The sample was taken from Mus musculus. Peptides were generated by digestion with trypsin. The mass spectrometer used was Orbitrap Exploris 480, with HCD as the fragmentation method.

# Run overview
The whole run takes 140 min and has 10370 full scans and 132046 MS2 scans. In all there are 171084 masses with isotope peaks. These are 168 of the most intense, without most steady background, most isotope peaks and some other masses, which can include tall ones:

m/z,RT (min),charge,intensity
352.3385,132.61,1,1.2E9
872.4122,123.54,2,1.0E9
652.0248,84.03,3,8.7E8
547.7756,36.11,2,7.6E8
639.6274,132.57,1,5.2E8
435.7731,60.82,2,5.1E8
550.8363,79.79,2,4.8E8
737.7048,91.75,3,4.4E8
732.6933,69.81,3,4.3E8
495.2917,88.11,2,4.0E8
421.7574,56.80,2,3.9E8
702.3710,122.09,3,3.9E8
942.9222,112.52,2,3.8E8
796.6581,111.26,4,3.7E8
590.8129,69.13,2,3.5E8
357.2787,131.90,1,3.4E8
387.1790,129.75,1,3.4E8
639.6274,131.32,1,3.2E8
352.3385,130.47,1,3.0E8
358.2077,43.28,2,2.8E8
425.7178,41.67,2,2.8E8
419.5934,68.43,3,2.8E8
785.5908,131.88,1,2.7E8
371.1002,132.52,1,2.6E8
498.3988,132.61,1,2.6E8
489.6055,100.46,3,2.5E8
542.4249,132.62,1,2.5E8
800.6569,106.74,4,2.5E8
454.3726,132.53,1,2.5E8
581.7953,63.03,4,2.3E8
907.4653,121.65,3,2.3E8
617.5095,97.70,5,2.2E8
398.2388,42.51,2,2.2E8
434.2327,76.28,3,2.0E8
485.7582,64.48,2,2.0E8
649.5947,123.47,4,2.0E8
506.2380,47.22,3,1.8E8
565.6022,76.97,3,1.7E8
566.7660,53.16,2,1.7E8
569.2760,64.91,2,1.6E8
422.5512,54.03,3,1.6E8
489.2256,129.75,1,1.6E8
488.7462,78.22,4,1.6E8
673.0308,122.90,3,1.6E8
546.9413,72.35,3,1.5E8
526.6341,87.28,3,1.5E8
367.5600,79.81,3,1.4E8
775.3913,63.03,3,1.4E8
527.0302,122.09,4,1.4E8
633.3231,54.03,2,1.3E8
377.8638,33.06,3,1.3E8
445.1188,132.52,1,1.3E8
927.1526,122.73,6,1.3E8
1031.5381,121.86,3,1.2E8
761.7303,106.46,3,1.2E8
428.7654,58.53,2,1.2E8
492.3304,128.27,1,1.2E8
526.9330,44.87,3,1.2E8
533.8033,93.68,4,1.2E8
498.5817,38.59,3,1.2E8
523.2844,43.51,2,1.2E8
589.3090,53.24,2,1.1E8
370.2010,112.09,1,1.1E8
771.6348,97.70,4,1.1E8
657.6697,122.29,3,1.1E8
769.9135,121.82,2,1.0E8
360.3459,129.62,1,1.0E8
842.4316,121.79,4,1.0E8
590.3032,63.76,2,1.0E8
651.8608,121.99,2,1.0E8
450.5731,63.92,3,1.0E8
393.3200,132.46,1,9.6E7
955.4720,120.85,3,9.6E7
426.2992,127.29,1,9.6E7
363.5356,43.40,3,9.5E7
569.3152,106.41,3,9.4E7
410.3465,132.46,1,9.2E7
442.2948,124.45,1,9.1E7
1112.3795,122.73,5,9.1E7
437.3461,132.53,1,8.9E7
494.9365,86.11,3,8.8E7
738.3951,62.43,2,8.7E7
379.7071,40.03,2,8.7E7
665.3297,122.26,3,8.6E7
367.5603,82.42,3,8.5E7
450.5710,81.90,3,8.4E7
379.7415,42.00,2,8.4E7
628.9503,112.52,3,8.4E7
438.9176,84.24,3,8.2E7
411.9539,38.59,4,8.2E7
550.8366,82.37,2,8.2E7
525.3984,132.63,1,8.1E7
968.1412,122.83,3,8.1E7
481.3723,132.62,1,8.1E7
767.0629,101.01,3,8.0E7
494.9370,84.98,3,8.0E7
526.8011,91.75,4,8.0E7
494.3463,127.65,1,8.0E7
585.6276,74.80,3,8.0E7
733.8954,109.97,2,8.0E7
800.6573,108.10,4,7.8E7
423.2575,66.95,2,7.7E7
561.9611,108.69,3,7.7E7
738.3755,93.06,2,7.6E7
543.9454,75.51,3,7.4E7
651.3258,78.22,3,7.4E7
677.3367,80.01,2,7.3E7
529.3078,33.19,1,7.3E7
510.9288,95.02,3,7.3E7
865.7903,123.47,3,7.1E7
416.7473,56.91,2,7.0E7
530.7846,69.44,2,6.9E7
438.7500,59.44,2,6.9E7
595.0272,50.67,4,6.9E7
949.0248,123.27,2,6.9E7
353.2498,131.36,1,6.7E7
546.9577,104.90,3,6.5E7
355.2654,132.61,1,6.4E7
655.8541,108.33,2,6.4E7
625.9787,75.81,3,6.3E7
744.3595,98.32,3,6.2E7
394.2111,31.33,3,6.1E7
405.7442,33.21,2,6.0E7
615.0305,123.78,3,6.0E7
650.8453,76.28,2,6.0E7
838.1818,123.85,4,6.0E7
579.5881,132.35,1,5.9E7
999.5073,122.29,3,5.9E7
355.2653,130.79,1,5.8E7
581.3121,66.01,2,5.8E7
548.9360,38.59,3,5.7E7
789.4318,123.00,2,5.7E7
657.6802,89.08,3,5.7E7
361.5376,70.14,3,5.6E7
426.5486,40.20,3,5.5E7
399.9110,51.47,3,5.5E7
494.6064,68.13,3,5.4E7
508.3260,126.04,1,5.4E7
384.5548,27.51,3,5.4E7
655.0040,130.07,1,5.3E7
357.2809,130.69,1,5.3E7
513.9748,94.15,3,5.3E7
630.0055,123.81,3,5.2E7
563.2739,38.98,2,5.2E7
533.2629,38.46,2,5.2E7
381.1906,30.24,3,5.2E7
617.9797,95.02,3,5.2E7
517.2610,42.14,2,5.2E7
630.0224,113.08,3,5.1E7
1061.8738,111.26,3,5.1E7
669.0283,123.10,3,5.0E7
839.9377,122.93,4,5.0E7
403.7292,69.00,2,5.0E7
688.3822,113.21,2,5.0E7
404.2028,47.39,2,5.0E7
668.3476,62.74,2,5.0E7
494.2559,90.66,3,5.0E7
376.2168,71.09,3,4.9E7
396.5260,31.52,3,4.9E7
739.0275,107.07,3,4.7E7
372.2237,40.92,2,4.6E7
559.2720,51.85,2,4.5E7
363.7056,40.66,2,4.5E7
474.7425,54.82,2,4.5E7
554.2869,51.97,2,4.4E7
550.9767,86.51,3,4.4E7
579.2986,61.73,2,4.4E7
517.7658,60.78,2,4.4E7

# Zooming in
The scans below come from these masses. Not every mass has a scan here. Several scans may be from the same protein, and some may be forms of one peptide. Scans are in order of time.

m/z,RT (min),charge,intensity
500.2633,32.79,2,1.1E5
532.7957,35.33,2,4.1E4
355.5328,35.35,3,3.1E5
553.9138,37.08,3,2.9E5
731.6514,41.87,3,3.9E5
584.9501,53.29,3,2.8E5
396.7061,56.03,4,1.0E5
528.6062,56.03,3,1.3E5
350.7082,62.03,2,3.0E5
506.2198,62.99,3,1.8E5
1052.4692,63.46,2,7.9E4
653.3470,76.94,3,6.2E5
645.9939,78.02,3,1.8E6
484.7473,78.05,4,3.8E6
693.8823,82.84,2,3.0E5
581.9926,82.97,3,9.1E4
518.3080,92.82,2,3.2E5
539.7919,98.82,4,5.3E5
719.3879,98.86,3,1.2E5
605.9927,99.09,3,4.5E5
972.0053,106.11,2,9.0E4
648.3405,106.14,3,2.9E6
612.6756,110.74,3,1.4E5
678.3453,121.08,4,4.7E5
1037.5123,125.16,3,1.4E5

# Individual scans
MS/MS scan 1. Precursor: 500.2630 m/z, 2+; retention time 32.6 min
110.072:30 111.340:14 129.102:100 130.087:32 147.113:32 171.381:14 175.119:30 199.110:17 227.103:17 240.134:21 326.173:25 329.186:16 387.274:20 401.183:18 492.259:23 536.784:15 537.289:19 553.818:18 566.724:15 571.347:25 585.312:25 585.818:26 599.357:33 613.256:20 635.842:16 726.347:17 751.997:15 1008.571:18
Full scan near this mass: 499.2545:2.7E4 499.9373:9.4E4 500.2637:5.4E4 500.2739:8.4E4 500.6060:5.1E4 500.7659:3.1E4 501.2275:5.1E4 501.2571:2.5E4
Candidate: REDPDLVR
Assignment confidence: highly likely, 95%
Peak identities:
110.072 30 ?
111.340 14 ?
129.102 100 ?
130.087 32 ?
147.113 32 ?
171.381 14 ?
175.119 30 y1
199.110 17 ?
227.103 17 ?
240.134 21 ?
326.173 25 internal PDL
329.186 16 ?
387.274 20 y3
401.183 18 b3
492.259 23 ?
536.784 15 ?
537.289 19 ?
553.818 18 ?
566.724 15 ?
571.347 25 ?
585.312 25 ?
585.818 26 ?
599.357 33 y5
613.256 20 b5
635.842 16 ?
726.347 17 b6
751.997 15 ?
1008.571 18 ?

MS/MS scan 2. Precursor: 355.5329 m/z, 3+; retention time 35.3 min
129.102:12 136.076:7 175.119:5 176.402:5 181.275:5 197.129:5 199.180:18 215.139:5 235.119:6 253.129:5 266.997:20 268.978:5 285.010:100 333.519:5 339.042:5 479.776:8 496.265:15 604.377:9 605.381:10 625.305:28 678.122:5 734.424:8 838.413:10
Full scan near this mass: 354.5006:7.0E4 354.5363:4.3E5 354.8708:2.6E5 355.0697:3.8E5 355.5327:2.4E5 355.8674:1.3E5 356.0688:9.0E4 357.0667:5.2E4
Candidate: KPITEHSPR
Assignment confidence: highly likely, 90%
Peak identities:
129.102 12 ?
136.076 7 ?
175.119 5 y1
176.402 5 ?
181.275 5 ?
197.129 5 ?
199.180 18 ?
215.139 5 ?
235.119 6 ?
253.129 5 ?
266.997 20 ?
268.978 5 ?
285.010 100 ?
333.519 5 ?
339.042 5 ?
479.776 8 ?
496.265 15 y4
604.377 9 ?
605.381 10 ?
625.305 28 y5
678.122 5 ?
734.424 8 ?
838.413 10 ?

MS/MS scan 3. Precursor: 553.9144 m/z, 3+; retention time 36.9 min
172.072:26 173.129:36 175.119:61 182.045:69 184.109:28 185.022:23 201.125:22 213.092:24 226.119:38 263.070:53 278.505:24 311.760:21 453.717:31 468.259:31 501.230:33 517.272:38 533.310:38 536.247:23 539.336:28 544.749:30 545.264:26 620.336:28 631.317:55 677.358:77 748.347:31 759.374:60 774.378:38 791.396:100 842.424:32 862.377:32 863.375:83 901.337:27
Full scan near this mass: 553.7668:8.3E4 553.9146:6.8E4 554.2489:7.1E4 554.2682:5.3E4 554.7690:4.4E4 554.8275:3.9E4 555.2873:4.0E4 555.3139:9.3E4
Candidate: DM[+15.9949]YNDTLNGSTEKR
Assignment confidence: highly likely, 90%
Peak identities:
172.072 26 ?
173.129 36 ?
175.119 61 y1
182.045 69 ?
184.109 28 ?
185.022 23 ?
201.125 22 ?
213.092 24 ?
226.119 38 ?
263.070 53 b2
278.505 24 ?
311.760 21 ?
453.717 31 ?
468.259 31 ?
501.230 33 ?
517.272 38 ?
533.310 38 ?
536.247 23 ?
539.336 28 ?
544.749 30 ?
545.264 26 ?
620.336 28 y5
631.317 55 ?
677.358 77 y6
748.347 31 ?
759.374 60 ?
774.378 38 y7-17
791.396 100 y7
842.424 32 ?
862.377 32 ?
863.375 83 ?
901.337 27 ?

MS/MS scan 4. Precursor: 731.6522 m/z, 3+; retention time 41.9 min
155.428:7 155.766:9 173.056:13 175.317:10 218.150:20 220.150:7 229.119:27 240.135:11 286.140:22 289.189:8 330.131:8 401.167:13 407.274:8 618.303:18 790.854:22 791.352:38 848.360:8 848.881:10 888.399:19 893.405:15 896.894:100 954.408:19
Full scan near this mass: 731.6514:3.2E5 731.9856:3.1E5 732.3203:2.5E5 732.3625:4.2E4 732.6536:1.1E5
Candidate: GDLDPDDREEGTSSTAEEAAK
Assignment confidence: highly likely, 90%
Peak identities:
155.428 7 ?
155.766 9 ?
173.056 13 b2
175.317 10 ?
218.150 20 y2
220.150 7 ?
229.119 27 internal DL
240.135 11 ?
286.140 22 b3
289.189 8 y3
330.131 8 internal AEE
401.167 13 b4
407.274 8 ?
618.303 18 ?
790.854 22 y15(2+)
791.352 38 y15(2+) isotope
848.360 8 ?
848.881 10 ?
888.399 19 ?
893.405 15 ?
896.894 100 y17(2+)
954.408 19 y18(2+)

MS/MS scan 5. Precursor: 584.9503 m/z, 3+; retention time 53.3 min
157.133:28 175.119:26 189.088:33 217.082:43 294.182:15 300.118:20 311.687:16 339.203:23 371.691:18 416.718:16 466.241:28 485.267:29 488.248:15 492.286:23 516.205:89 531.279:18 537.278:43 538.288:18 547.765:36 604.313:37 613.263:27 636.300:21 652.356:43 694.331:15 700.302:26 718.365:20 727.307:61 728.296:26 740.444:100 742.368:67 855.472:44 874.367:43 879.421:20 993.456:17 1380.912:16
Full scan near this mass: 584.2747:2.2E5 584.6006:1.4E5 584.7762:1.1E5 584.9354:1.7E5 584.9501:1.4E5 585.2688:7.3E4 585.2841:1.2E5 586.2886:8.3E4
Candidate: DTTDIISQHPNPSAEK
Assignment confidence: highly likely, 90%
Peak identities:
157.133 28 ?
175.119 26 ?
189.088 33 a2
217.082 43 b2
294.182 15 ?
300.118 20 b3-18
311.687 16 ?
339.203 23 ?
371.691 18 y7(2+)
416.718 16 ?
466.241 28 internal ISQH
485.267 29 ?
488.248 15 ?
492.286 23 ?
516.205 89 ?
531.279 18 y5
537.278 43 ?
538.288 18 ?
547.765 36 y10(2+)
604.313 37 y11(2+)
613.263 27 ?
636.300 21 ?
652.356 43 ?
694.331 15 ?
700.302 26 ?
718.365 20 y13(2+)
727.307 61 ?
728.296 26 ?
740.444 100 ?
742.368 67 y7
855.472 44 ?
874.367 43 ?
879.421 20 y8
993.456 17 b9-18
1380.912 16 ?

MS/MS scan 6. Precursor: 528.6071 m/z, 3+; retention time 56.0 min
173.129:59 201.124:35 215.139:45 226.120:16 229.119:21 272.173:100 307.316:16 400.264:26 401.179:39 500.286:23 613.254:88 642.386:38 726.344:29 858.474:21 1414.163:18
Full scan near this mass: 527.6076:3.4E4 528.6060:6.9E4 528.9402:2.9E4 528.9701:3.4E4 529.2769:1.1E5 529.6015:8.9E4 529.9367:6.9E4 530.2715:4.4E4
Candidate: REDPDLSELEKPR
Assignment confidence: almost certain, 99%
Peak identities:
173.129 59 internal LS-28
201.124 35 internal LS
215.139 45 ?
226.120 16 ?
229.119 21 internal DL
272.173 100 y2
307.316 16 ?
400.264 26 y3
401.179 39 b3
500.286 23 ?
613.254 88 b5
642.386 38 y5
726.344 29 b6
858.474 21 y7
1414.163 18 ?

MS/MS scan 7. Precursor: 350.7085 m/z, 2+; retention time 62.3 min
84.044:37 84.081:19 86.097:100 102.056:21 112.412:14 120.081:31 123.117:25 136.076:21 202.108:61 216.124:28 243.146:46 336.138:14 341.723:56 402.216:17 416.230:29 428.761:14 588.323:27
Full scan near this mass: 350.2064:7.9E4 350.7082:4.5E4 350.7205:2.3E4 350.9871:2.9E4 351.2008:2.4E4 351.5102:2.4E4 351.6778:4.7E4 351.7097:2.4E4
Candidate: KVGGPSR
Assignment confidence: about even, 40%
Peak identities:
84.044 37 ?
84.081 19 imm K-17
86.097 100 ?
102.056 21 ?
112.412 14 ?
120.081 31 ?
123.117 25 ?
136.076 21 ?
202.108 61 ?
216.124 28 ?
243.146 46 ?
336.138 14 ?
341.723 56 ?
402.216 17 ?
416.230 29 y4
428.761 14 ?
588.323 27 ?

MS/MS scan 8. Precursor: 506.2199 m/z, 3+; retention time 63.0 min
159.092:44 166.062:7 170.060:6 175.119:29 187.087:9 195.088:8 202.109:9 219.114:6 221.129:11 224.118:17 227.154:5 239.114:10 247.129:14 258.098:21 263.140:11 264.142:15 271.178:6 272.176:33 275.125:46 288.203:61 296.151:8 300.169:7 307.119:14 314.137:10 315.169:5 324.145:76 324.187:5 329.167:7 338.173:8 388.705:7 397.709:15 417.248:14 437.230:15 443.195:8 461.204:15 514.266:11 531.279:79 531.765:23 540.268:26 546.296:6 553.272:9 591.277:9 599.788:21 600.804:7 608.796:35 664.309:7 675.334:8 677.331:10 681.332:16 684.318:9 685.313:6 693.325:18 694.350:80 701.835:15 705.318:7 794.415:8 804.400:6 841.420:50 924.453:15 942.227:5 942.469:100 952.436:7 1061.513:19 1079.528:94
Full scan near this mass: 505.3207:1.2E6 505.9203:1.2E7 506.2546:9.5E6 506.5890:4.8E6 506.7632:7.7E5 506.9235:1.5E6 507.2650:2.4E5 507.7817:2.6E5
Candidate: unassigned

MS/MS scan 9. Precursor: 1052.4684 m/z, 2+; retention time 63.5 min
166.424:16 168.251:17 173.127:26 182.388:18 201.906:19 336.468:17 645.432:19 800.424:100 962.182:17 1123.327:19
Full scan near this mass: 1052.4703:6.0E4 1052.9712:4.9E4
Candidate: SIDGTADDEDEGVPTDQAIR
Assignment confidence: about even, 60%
Peak identities:
166.424 16 ?
168.251 17 ?
173.127 26 a2
182.388 18 ?
201.906 19 ?
336.468 17 ?
645.432 19 ?
800.424 100 y7
962.182 17 ?
1123.327 19 ?

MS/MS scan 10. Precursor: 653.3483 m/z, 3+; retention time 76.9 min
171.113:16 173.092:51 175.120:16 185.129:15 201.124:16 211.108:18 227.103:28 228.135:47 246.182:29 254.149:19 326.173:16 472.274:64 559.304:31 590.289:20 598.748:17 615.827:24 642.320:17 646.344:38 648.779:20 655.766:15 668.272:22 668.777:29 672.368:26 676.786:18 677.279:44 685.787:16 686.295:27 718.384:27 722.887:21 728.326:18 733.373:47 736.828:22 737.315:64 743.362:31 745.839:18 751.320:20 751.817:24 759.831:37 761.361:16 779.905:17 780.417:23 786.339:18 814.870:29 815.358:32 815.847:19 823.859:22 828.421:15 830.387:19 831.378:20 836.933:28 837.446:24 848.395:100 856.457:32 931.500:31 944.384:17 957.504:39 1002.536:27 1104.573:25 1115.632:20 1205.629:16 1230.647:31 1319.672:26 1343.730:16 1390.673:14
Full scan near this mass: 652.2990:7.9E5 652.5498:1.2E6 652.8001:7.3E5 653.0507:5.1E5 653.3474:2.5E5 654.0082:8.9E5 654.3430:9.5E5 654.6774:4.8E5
Candidate: TALNNTLDLANVKEQASR
Assignment confidence: almost certain, 99%
Peak identities:
171.113 16 ?
173.092 51 b2
175.120 16 y1
185.129 15 ?
201.124 16 ?
211.108 18 ?
227.103 28 ?
228.135 47 ?
246.182 29 ?
254.149 19 ?
326.173 16 ?
472.274 64 ?
559.304 31 ?
590.289 20 y5
598.748 17 ?
615.827 24 y11(2+)
642.320 17 ?
646.344 38 ?
648.779 20 ?
655.766 15 ?
668.272 22 ?
668.777 29 ?
672.368 26 y12(2+)
676.786 18 ?
677.279 44 ?
685.787 16 ?
686.295 27 ?
718.384 27 y6
722.887 21 y13(2+)
728.326 18 ?
733.373 47 ?
736.828 22 ?
737.315 64 ?
743.362 31 ?
745.839 18 ?
751.320 20 ?
751.817 24 ?
759.831 37 ?
761.361 16 ?
779.905 17 y14(2+)
780.417 23 ?
786.339 18 ?
814.870 29 ?
815.358 32 ?
815.847 19 ?
823.859 22 ?
828.421 15 y15-17(2+)
830.387 19 ?
831.378 20 ?
836.933 28 y15(2+)
837.446 24 ?
848.395 100 ?
856.457 32 ?
931.500 31 y8
944.384 17 ?
957.504 39 ?
1002.536 27 y9
1104.573 25 ?
1115.632 20 y10
1205.629 16 ?
1230.647 31 y11
1319.672 26 ?
1343.730 16 y12
1390.673 14 ?

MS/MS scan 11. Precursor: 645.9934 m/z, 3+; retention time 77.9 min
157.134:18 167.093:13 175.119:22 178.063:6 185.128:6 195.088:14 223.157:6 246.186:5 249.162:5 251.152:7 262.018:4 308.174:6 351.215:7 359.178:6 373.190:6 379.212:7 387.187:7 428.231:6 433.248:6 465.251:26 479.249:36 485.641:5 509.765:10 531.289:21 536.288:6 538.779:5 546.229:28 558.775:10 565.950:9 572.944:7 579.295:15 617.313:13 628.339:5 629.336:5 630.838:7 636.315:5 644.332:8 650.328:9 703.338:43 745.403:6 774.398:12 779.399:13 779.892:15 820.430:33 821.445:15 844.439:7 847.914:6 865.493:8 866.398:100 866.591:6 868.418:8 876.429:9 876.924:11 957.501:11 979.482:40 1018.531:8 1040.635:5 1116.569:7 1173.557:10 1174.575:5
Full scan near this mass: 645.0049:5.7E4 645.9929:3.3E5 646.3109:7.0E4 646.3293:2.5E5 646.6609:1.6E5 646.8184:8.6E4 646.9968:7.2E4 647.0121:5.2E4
Candidate: ALGHGVDLGHIYGDNLER
Assignment confidence: almost certain, 99%
Peak identities:
157.134 18 a2
167.093 13 internal GH-28
175.119 22 y1
178.063 6 ?
185.128 6 b2
195.088 14 internal GH
223.157 6 internal HI-28
246.186 5 ?
249.162 5 ?
251.152 7 internal HI
262.018 4 ?
308.174 6 internal LGH
351.215 7 a4
359.178 6 ?
373.190 6 ?
379.212 7 b4
387.187 7 ?
428.231 6 ?
433.248 6 ?
465.251 26 ?
479.249 36 b10(2+)
485.641 5 ?
509.765 10 ?
531.289 21 y4
536.288 6 ?
538.779 5 ?
546.229 28 ?
558.775 10 y9(2+)
565.950 9 ?
572.944 7 ?
579.295 15 ?
617.313 13 ?
628.339 5 ?
629.336 5 ?
630.838 7 ?
636.315 5 ?
644.332 8 ?
650.328 9 b7
703.338 43 y6
745.403 6 b8-18
774.398 12 ?
779.399 13 ?
779.892 15 ?
820.430 33 b9
821.445 15 ?
844.439 7 ?
847.914 6 y15(2+)
865.493 8 ?
866.398 100 y7
866.591 6 ?
868.418 8 ?
876.429 9 y16(2+)
876.924 11 y16(2+) isotope
957.501 11 b10
979.482 40 y8
1018.531 8 ?
1040.635 5 ?
1116.569 7 ?
1173.557 10 y10
1174.575 5 ?

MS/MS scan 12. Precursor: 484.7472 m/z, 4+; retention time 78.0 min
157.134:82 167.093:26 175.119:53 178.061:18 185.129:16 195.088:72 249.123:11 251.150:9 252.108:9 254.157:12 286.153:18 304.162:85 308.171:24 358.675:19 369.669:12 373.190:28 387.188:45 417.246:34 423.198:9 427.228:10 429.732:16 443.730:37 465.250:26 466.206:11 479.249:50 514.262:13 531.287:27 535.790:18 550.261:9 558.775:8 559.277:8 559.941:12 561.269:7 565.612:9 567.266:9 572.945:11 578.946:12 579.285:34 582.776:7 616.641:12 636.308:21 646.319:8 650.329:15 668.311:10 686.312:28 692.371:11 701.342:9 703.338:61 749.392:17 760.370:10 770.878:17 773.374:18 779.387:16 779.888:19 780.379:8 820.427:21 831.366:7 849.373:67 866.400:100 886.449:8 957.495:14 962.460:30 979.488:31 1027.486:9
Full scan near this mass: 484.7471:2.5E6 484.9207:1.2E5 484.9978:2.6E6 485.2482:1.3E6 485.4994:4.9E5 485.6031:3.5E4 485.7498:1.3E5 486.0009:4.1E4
The same neutral mass as scan 11, in a different charge state and at about the same time. Shared peaks include that scan's b10, b10(2+), y1, y4, y6, y7, y8 and y9(2+).
Candidate: ALGHGVDLGHIYGDNLER
Assignment confidence: almost certain, 99%
Peak identities:
157.134 82 a2
167.093 26 internal GH-28
175.119 53 y1
178.061 18 ?
185.129 16 b2
195.088 72 internal GH
249.123 11 ?
251.150 9 internal HI
252.108 9 internal GHG
254.157 12 ?
286.153 18 y2-18
304.162 85 y2
308.171 24 internal LGH
358.675 19 ?
369.669 12 ?
373.190 28 ?
387.188 45 ?
417.246 34 y3
423.198 9 internal DLGH
427.228 10 ?
429.732 16 ?
443.730 37 ?
465.250 26 ?
466.206 11 ?
479.249 50 b10(2+)
514.262 13 y4-17
531.287 27 y4
535.790 18 b11(2+)
550.261 9 y9-17(2+)
558.775 8 y9(2+)
559.277 8 y9(2+) isotope
559.941 12 ?
561.269 7 ?
565.612 9 y15(3+)
567.266 9 ?
572.945 11 ?
578.946 12 ?
579.285 34 ?
582.776 7 ?
616.641 12 ?
636.308 21 ?
646.319 8 y5
650.329 15 b7
668.311 10 ?
686.312 28 y6-17
692.371 11 ?
701.342 9 y12(2+)
703.338 61 y6
749.392 17 ?
760.370 10 b15(2+)
770.878 17 y14-17(2+)
773.374 18 ?
779.387 16 y14(2+)
779.888 19 y14(2+) isotope
780.379 8 ?
820.427 21 b9
831.366 7 ?
849.373 67 y7-17
866.400 100 y7
886.449 8 ?
957.495 14 b10
962.460 30 y8-17
979.488 31 y8
1027.486 9 ?

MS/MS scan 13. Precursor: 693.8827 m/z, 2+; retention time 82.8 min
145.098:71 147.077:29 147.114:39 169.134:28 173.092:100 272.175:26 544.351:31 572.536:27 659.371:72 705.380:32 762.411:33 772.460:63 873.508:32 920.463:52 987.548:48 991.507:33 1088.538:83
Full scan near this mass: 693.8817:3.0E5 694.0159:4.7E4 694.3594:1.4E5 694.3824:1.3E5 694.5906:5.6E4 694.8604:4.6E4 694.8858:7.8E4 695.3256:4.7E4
Relative to scan 10, the neutral mass is about 571.27 Da lighter. Recurring here: that scan's b2. Shifted by that mass: scan 10's y6 to 147.114 (y1 here), y10 to 544.351 (y5 here), y11 to 659.371 (y6 here), y12 to 772.460 (y7 here).
Candidate: TALNNTLDLANVK
Assignment confidence: almost certain, 99%
Peak identities:
145.098 71 a2
147.077 29 ?
147.114 39 y1
169.134 28 ?
173.092 100 b2
272.175 26 ?
544.351 31 y5
572.536 27 ?
659.371 72 y6
705.380 32 ?
762.411 33 ?
772.460 63 y7
873.508 32 y8
920.463 52 ?
987.548 48 y9
991.507 33 ?
1088.538 83 ?

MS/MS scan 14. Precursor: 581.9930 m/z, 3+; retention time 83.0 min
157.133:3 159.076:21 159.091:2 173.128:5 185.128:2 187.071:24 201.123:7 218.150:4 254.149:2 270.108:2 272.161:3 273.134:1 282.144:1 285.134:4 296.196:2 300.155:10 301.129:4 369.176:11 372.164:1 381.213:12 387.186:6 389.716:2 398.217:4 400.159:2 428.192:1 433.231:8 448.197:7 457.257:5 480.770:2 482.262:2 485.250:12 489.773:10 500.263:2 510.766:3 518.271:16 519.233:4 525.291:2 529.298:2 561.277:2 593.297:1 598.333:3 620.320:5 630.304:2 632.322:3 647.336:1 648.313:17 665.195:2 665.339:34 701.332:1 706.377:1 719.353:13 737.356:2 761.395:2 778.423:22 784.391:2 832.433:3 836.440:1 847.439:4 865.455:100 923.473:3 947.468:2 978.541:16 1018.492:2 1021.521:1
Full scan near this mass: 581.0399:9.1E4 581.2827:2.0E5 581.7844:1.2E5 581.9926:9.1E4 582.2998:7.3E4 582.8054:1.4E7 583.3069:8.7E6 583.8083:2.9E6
Candidate: [-17.0265]-QGPKKPFLSLVSFLAE
Assignment confidence: about even, 40%
Peak identities:
157.133 3 ?
159.076 21 ?
159.091 2 ?
173.128 5 ?
185.128 2 ?
187.071 24 ?
201.123 7 ?
218.150 4 ?
254.149 2 ?
270.108 2 ?
272.161 3 ?
273.134 1 ?
282.144 1 ?
285.134 4 ?
296.196 2 ?
300.155 10 ?
301.129 4 ?
369.176 11 ?
372.164 1 ?
381.213 12 ?
387.186 6 ?
389.716 2 ?
398.217 4 ?
400.159 2 ?
428.192 1 ?
433.231 8 ?
448.197 7 ?
457.257 5 ?
480.770 2 ?
482.262 2 ?
485.250 12 ?
489.773 10 ?
500.263 2 ?
510.766 3 ?
518.271 16 ?
519.233 4 ?
525.291 2 ?
529.298 2 ?
561.277 2 ?
593.297 1 ?
598.333 3 ?
620.320 5 ?
630.304 2 ?
632.322 3 ?
647.336 1 y6-18
648.313 17 ?
665.195 2 ?
665.339 34 y6
701.332 1 ?
706.377 1 ?
719.353 13 ?
737.356 2 ?
761.395 2 ?
778.423 22 y7
784.391 2 ?
832.433 3 ?
836.440 1 ?
847.439 4 ?
865.455 100 y8
923.473 3 ?
947.468 2 ?
978.541 16 y9
1018.492 2 ?
1021.521 1 ?

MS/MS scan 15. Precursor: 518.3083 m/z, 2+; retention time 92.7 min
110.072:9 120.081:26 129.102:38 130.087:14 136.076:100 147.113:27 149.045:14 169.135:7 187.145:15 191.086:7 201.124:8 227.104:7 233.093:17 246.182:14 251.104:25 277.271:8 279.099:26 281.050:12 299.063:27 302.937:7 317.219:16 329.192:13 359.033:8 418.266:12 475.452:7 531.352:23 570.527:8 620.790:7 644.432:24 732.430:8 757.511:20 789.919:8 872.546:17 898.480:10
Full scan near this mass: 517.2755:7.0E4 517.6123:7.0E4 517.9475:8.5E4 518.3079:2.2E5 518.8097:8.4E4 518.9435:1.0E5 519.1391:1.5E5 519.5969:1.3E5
Candidate: YDILLTAVK
Assignment confidence: almost certain, 99%
Peak identities:
110.072 9 ?
120.081 26 ?
129.102 38 y1-18
130.087 14 y1-17
136.076 100 imm Y
147.113 27 y1
149.045 14 ?
169.135 7 ?
187.145 15 ?
191.086 7 ?
201.124 8 y4-17(2+)
227.104 7 ?
233.093 17 ?
246.182 14 y2
251.104 25 a2
277.271 8 ?
279.099 26 b2
281.050 12 ?
299.063 27 ?
302.937 7 ?
317.219 16 y3
329.192 13 ?
359.033 8 ?
418.266 12 y4
475.452 7 ?
531.352 23 y5
570.527 8 ?
620.790 7 ?
644.432 24 y6
732.430 8 ?
757.511 20 y7
789.919 8 ?
872.546 17 y8
898.480 10 ?

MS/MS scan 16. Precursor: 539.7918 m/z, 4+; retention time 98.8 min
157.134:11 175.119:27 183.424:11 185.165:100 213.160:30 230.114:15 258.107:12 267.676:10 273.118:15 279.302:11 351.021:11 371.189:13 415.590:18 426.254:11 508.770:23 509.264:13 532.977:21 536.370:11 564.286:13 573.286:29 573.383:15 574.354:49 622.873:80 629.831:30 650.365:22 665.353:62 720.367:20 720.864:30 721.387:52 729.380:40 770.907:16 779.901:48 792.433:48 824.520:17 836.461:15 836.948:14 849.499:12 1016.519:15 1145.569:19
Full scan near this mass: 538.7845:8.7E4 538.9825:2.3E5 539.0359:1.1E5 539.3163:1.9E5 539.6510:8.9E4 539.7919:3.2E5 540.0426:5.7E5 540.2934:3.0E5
Candidate: LVGSQLTQALESHAAAFKER
Assignment confidence: almost certain, 99%
Peak identities:
157.134 11 ?
175.119 27 y1
183.424 11 ?
185.165 100 a2
213.160 30 b2
230.114 15 internal TQ
258.107 12 ?
267.676 10 ?
273.118 15 internal GSQ
279.302 11 ?
351.021 11 ?
371.189 13 ?
415.590 18 ?
426.254 11 ?
508.770 23 y9(2+)
509.264 13 ?
532.977 21 ?
536.370 11 ?
564.286 13 y10-18(2+)
573.286 29 y10(2+)
573.383 15 ?
574.354 49 ?
622.873 80 ?
629.831 30 y11(2+)
650.365 22 y5
665.353 62 y12(2+)
720.367 20 y13-18(2+)
720.864 30 y13-17(2+)
721.387 52 y6
729.380 40 y13(2+)
770.907 16 y14-18(2+)
779.901 48 y14(2+)
792.433 48 y7
824.520 17 ?
836.461 15 ?
836.948 14 ?
849.499 12 ?
1016.519 15 y9
1145.569 19 y10

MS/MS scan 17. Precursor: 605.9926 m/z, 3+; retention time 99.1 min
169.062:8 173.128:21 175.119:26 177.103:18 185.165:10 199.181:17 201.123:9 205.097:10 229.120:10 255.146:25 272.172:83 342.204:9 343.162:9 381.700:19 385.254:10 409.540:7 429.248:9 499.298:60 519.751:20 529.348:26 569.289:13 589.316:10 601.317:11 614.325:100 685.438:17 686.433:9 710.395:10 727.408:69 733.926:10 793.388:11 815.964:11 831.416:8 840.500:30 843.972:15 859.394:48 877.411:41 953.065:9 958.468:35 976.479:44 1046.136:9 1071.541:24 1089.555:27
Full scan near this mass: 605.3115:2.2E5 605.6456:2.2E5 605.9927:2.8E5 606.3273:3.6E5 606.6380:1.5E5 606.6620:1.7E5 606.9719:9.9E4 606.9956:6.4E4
Candidate: EGYLREEVLLDNIPR
Assignment confidence: almost certain, 99%
Peak identities:
169.062 8 b2-18
173.128 21 ?
175.119 26 y1
177.103 18 ?
185.165 10 ?
199.181 17 ?
201.123 9 internal EV-28
205.097 10 ?
229.120 10 internal EV
255.146 25 y2-17
272.172 83 y2
342.204 9 internal EVL
343.162 9 internal LDN
381.700 19 ?
385.254 10 y3
409.540 7 ?
429.248 9 ?
499.298 60 y4
519.751 20 ?
529.348 26 ?
569.289 13 ?
589.316 10 ?
601.317 11 b5-18
614.325 100 y5
685.438 17 ?
686.433 9 ?
710.395 10 y6-17
727.408 69 y6
733.926 10 y12(2+)
793.388 11 ?
815.964 11 ?
831.416 8 ?
840.500 30 y7
843.972 15 y14(2+)
859.394 48 b7-18
877.411 41 b7
953.065 9 ?
958.468 35 b8-18
976.479 44 b8
1046.136 9 ?
1071.541 24 b9-18
1089.555 27 b9

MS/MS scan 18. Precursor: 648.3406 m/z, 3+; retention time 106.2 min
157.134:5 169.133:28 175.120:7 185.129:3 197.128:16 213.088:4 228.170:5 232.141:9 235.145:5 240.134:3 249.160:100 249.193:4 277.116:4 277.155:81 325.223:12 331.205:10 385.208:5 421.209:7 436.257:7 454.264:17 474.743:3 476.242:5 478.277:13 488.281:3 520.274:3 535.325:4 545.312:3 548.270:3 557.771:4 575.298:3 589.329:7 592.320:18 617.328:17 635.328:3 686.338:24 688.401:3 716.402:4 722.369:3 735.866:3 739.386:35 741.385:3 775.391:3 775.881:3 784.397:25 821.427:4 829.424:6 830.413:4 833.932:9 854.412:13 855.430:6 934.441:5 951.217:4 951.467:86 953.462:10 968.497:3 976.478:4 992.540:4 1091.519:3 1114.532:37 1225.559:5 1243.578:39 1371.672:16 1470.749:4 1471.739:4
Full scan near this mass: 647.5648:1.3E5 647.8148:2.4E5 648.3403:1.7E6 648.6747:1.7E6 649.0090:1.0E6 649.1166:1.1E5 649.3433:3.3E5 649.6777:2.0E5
Candidate: LYVPVKEYPDFNFVGR
Assignment confidence: almost certain, 99%
Peak identities:
157.134 5 ?
169.133 28 internal VP-28
175.120 7 y1
185.129 3 ?
197.128 16 internal VP
213.088 4 internal PD
228.170 5 internal VK
232.141 9 y2
235.145 5 ?
240.134 3 ?
249.160 100 a2
249.193 4 ?
277.116 4 ?
277.155 81 b2
325.223 12 internal PVK
331.205 10 y3
385.208 5 ?
421.209 7 internal KEY
436.257 7 ?
454.264 17 internal PVKE
474.743 3 ?
476.242 5 y8(2+)
478.277 13 y4
488.281 3 ?
520.274 3 internal VKEY
535.325 4 ?
545.312 3 ?
548.270 3 ?
557.771 4 y9(2+)
575.298 3 y5-17
589.329 7 ?
592.320 18 y5
617.328 17 internal PVKEY
635.328 3 ?
686.338 24 y11(2+)
688.401 3 ?
716.402 4 ?
722.369 3 y6-17
735.866 3 y12(2+)
739.386 35 y6
741.385 3 ?
775.391 3 y13-18(2+)
775.881 3 y13-17(2+)
784.397 25 y13(2+)
821.427 4 ?
829.424 6 ?
830.413 4 ?
833.932 9 y14(2+)
854.412 13 y7
855.430 6 ?
934.441 5 y8-17
951.217 4 ?
951.467 86 y8
953.462 10 ?
968.497 3 ?
976.478 4 ?
992.540 4 b8
1091.519 3 ?
1114.532 37 y9
1225.559 5 y10-18
1243.578 39 y10
1371.672 16 y11
1470.749 4 y12
1471.739 4 ?

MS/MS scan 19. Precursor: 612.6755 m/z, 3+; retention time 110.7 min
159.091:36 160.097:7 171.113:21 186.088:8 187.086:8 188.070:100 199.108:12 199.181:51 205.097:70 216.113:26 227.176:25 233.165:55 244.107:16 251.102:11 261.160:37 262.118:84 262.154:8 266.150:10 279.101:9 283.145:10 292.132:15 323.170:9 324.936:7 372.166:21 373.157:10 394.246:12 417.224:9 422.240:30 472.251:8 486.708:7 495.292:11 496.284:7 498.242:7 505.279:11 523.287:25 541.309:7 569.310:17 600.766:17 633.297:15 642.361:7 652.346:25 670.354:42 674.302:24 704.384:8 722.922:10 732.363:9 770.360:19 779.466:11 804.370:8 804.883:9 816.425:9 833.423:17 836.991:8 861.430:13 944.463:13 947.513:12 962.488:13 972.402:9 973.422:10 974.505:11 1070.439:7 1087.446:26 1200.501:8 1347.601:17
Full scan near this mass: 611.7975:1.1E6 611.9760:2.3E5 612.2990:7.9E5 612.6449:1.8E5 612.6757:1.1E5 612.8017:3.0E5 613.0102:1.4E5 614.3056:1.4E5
Candidate: YDILLTAVKDATNTGIK
Assignment confidence: highly likely, 90%
Peak identities:
159.091 36 ?
160.097 7 ?
171.113 21 ?
186.088 8 ?
187.086 8 ?
188.070 100 ?
199.108 12 ?
199.181 51 ?
205.097 70 ?
216.113 26 ?
227.176 25 ?
233.165 55 ?
244.107 16 ?
251.102 11 a2
261.160 37 ?
262.118 84 ?
262.154 8 ?
266.150 10 ?
279.101 9 b2
283.145 10 ?
292.132 15 ?
323.170 9 ?
324.936 7 ?
372.166 21 ?
373.157 10 ?
394.246 12 ?
417.224 9 ?
422.240 30 ?
472.251 8 ?
486.708 7 ?
495.292 11 ?
496.284 7 ?
498.242 7 ?
505.279 11 ?
523.287 25 ?
541.309 7 ?
569.310 17 ?
600.766 17 ?
633.297 15 ?
642.361 7 ?
652.346 25 ?
670.354 42 ?
674.302 24 ?
704.384 8 y7
722.922 10 y14(2+)
732.363 9 ?
770.360 19 ?
779.466 11 y15(2+)
804.370 8 ?
804.883 9 ?
816.425 9 ?
833.423 17 ?
836.991 8 y16(2+)
861.430 13 ?
944.463 13 ?
947.513 12 y9
962.488 13 ?
972.402 9 ?
973.422 10 ?
974.505 11 ?
1070.439 7 ?
1087.446 26 ?
1200.501 8 ?
1347.601 17 ?
Further peaks fit a co-eluting peptide: ILFIFIDSDHTDNQR (3+), giving 227.176 = b2; 417.224 = y3; 633.297 = y5; 770.360 = y6; 1087.446 = y9; 1347.601 = y11

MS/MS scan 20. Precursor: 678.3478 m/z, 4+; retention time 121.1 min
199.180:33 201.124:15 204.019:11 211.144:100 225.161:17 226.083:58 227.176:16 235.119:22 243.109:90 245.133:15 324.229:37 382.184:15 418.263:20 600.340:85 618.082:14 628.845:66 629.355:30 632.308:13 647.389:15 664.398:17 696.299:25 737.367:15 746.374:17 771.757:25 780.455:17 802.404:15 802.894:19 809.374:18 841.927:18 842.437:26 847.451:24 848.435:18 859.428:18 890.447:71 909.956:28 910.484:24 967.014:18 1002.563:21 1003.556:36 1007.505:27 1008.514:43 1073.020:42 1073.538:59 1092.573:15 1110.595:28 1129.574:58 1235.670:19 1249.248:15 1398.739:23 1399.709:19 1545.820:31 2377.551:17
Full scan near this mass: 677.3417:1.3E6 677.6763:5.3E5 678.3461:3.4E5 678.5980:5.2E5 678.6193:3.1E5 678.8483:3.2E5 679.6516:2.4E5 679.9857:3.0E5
Candidate: NGAPIIMSFPHFYQADEKFVSAIK
Assignment confidence: almost certain, 99%
Peak identities:
199.180 33 ?
201.124 15 y4-17(2+)
204.019 11 ?
211.144 100 ?
225.161 17 ?
226.083 58 b3-17
227.176 16 ?
235.119 22 ?
243.109 90 b3
245.133 15 ?
324.229 37 internal PII
382.184 15 ?
418.263 20 y4
600.340 85 ?
618.082 14 ?
628.845 66 ?
629.355 30 ?
632.308 13 ?
647.389 15 ?
664.398 17 y6
696.299 25 ?
737.367 15 ?
746.374 17 ?
771.757 25 ?
780.455 17 ?
802.404 15 b14(2+)
802.894 19 ?
809.374 18 ?
841.927 18 y14(2+)
842.437 26 ?
847.451 24 ?
848.435 18 ?
859.428 18 ?
890.447 71 y15(2+)
909.956 28 ?
910.484 24 ?
967.014 18 ?
1002.563 21 ?
1003.556 36 ?
1007.505 27 y17(2+)
1008.514 43 ?
1073.020 42 y18(2+)
1073.538 59 ?
1092.573 15 ?
1110.595 28 ?
1129.574 58 y19(2+)
1235.670 19 y11
1249.248 15 ?
1398.739 23 y12
1399.709 19 ?
1545.820 31 y13
2377.551 17 ?

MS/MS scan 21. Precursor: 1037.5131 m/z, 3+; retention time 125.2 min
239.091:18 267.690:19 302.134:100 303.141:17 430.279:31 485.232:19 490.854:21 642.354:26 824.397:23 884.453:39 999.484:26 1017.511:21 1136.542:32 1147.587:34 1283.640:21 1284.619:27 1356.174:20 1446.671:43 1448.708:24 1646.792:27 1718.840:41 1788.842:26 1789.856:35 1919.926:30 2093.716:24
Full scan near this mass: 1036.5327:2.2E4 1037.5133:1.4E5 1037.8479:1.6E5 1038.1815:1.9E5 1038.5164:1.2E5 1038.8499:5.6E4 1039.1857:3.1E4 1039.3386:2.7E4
Candidate: SVDVTNTTFLLMAASIYFHDQNPDAALR
Assignment confidence: highly likely, 90%
Peak identities:
239.091 18 ?
267.690 19 ?
302.134 100 b3
303.141 17 ?
430.279 31 y4
485.232 19 ?
490.854 21 ?
642.354 26 y6
824.397 23 ?
884.453 39 y8
999.484 26 y9
1017.511 21 ?
1136.542 32 y10
1147.587 34 ?
1283.640 21 ?
1284.619 27 ?
1356.174 20 ?
1446.671 43 y12
1448.708 24 ?
1646.792 27 y14
1718.840 41 ?
1788.842 26 y16
1789.856 35 y16 isotope
1919.926 30 y17
2093.716 24 ?

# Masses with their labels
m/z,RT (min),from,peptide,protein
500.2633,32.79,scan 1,REDPDLVR,a variant or close relative of Pds5b
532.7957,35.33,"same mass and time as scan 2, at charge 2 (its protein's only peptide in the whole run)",KPITEHSPR,Map3k15 (rests on one peptide)
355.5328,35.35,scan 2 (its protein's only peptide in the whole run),KPITEHSPR,Map3k15 (rests on one peptide)
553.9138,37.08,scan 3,DM[+15.9949]YNDTLNGSTEKR,Qki
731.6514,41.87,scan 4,GDLDPDDREEGTSSTAEEAAK,Metap2
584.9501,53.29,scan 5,DTTDIISQHPNPSAEK,Tbc1d2b
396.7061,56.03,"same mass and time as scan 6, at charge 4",REDPDLSELEKPR,Pds5b
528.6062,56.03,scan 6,REDPDLSELEKPR,Pds5b
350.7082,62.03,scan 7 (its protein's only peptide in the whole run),KVGGPSR (only a guess),"Tbx2, if the peptide is right (rests on one peptide)"
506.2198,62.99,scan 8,unknown,-
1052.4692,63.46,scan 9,SIDGTADDEDEGVPTDQAIR (uncertain),"Pds5b, if the peptide is right"
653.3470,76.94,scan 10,TALNNTLDLANVKEQASR,Washc5
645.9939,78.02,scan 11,ALGHGVDLGHIYGDNLER,Ptgs1
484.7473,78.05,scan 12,ALGHGVDLGHIYGDNLER,Ptgs1
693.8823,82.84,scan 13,TALNNTLDLANVK,Washc5
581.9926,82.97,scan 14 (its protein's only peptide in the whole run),[-17.0265]-QGPKKPFLSLVSFLAE (only a guess),"Grip2, if the peptide is right (rests on one peptide)"
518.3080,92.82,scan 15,YDILLTAVK,Metap2
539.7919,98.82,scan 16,LVGSQLTQALESHAAAFKER,Mogs
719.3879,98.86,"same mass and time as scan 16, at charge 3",LVGSQLTQALESHAAAFKER,Mogs
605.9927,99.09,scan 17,EGYLREEVLLDNIPR,Washc5
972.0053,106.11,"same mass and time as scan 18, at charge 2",LYVPVKEYPDFNFVGR,Qki
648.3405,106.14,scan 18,LYVPVKEYPDFNFVGR,Qki
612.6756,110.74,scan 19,YDILLTAVKDATNTGIK,Metap2
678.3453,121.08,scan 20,NGAPIIMSFPHFYQADEKFVSAIK,Scarb2
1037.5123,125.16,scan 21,SVDVTNTTFLLMAASIYFHDQNPDAALR,Cope

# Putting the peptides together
- Scans 1 and 6: 2 peptides of Sister chromatid cohesion protein PDS5 homolog B (Pds5b, Q4VA53) or of its close relatives. Scan 9 may belong here too.
- Scans 3 and 18: 2 peptides of KH domain-containing RNA-binding protein QKI (Qki, Q9QYS9). These scans cover residues 55-68 and 86-101 of its 341 residues.
- Scans 4, 15 and 19: 3 peptides of Methionine aminopeptidase 2 (Metap2, O08663). These scans cover residues 16-36 and 273-289 of its 478 residues.
- Scans 10, 13 and 17: 3 peptides of WASH complex subunit 5 (Washc5, Q8C2E7). These scans cover residues 312-329 and 347-361 of its 1159 residues.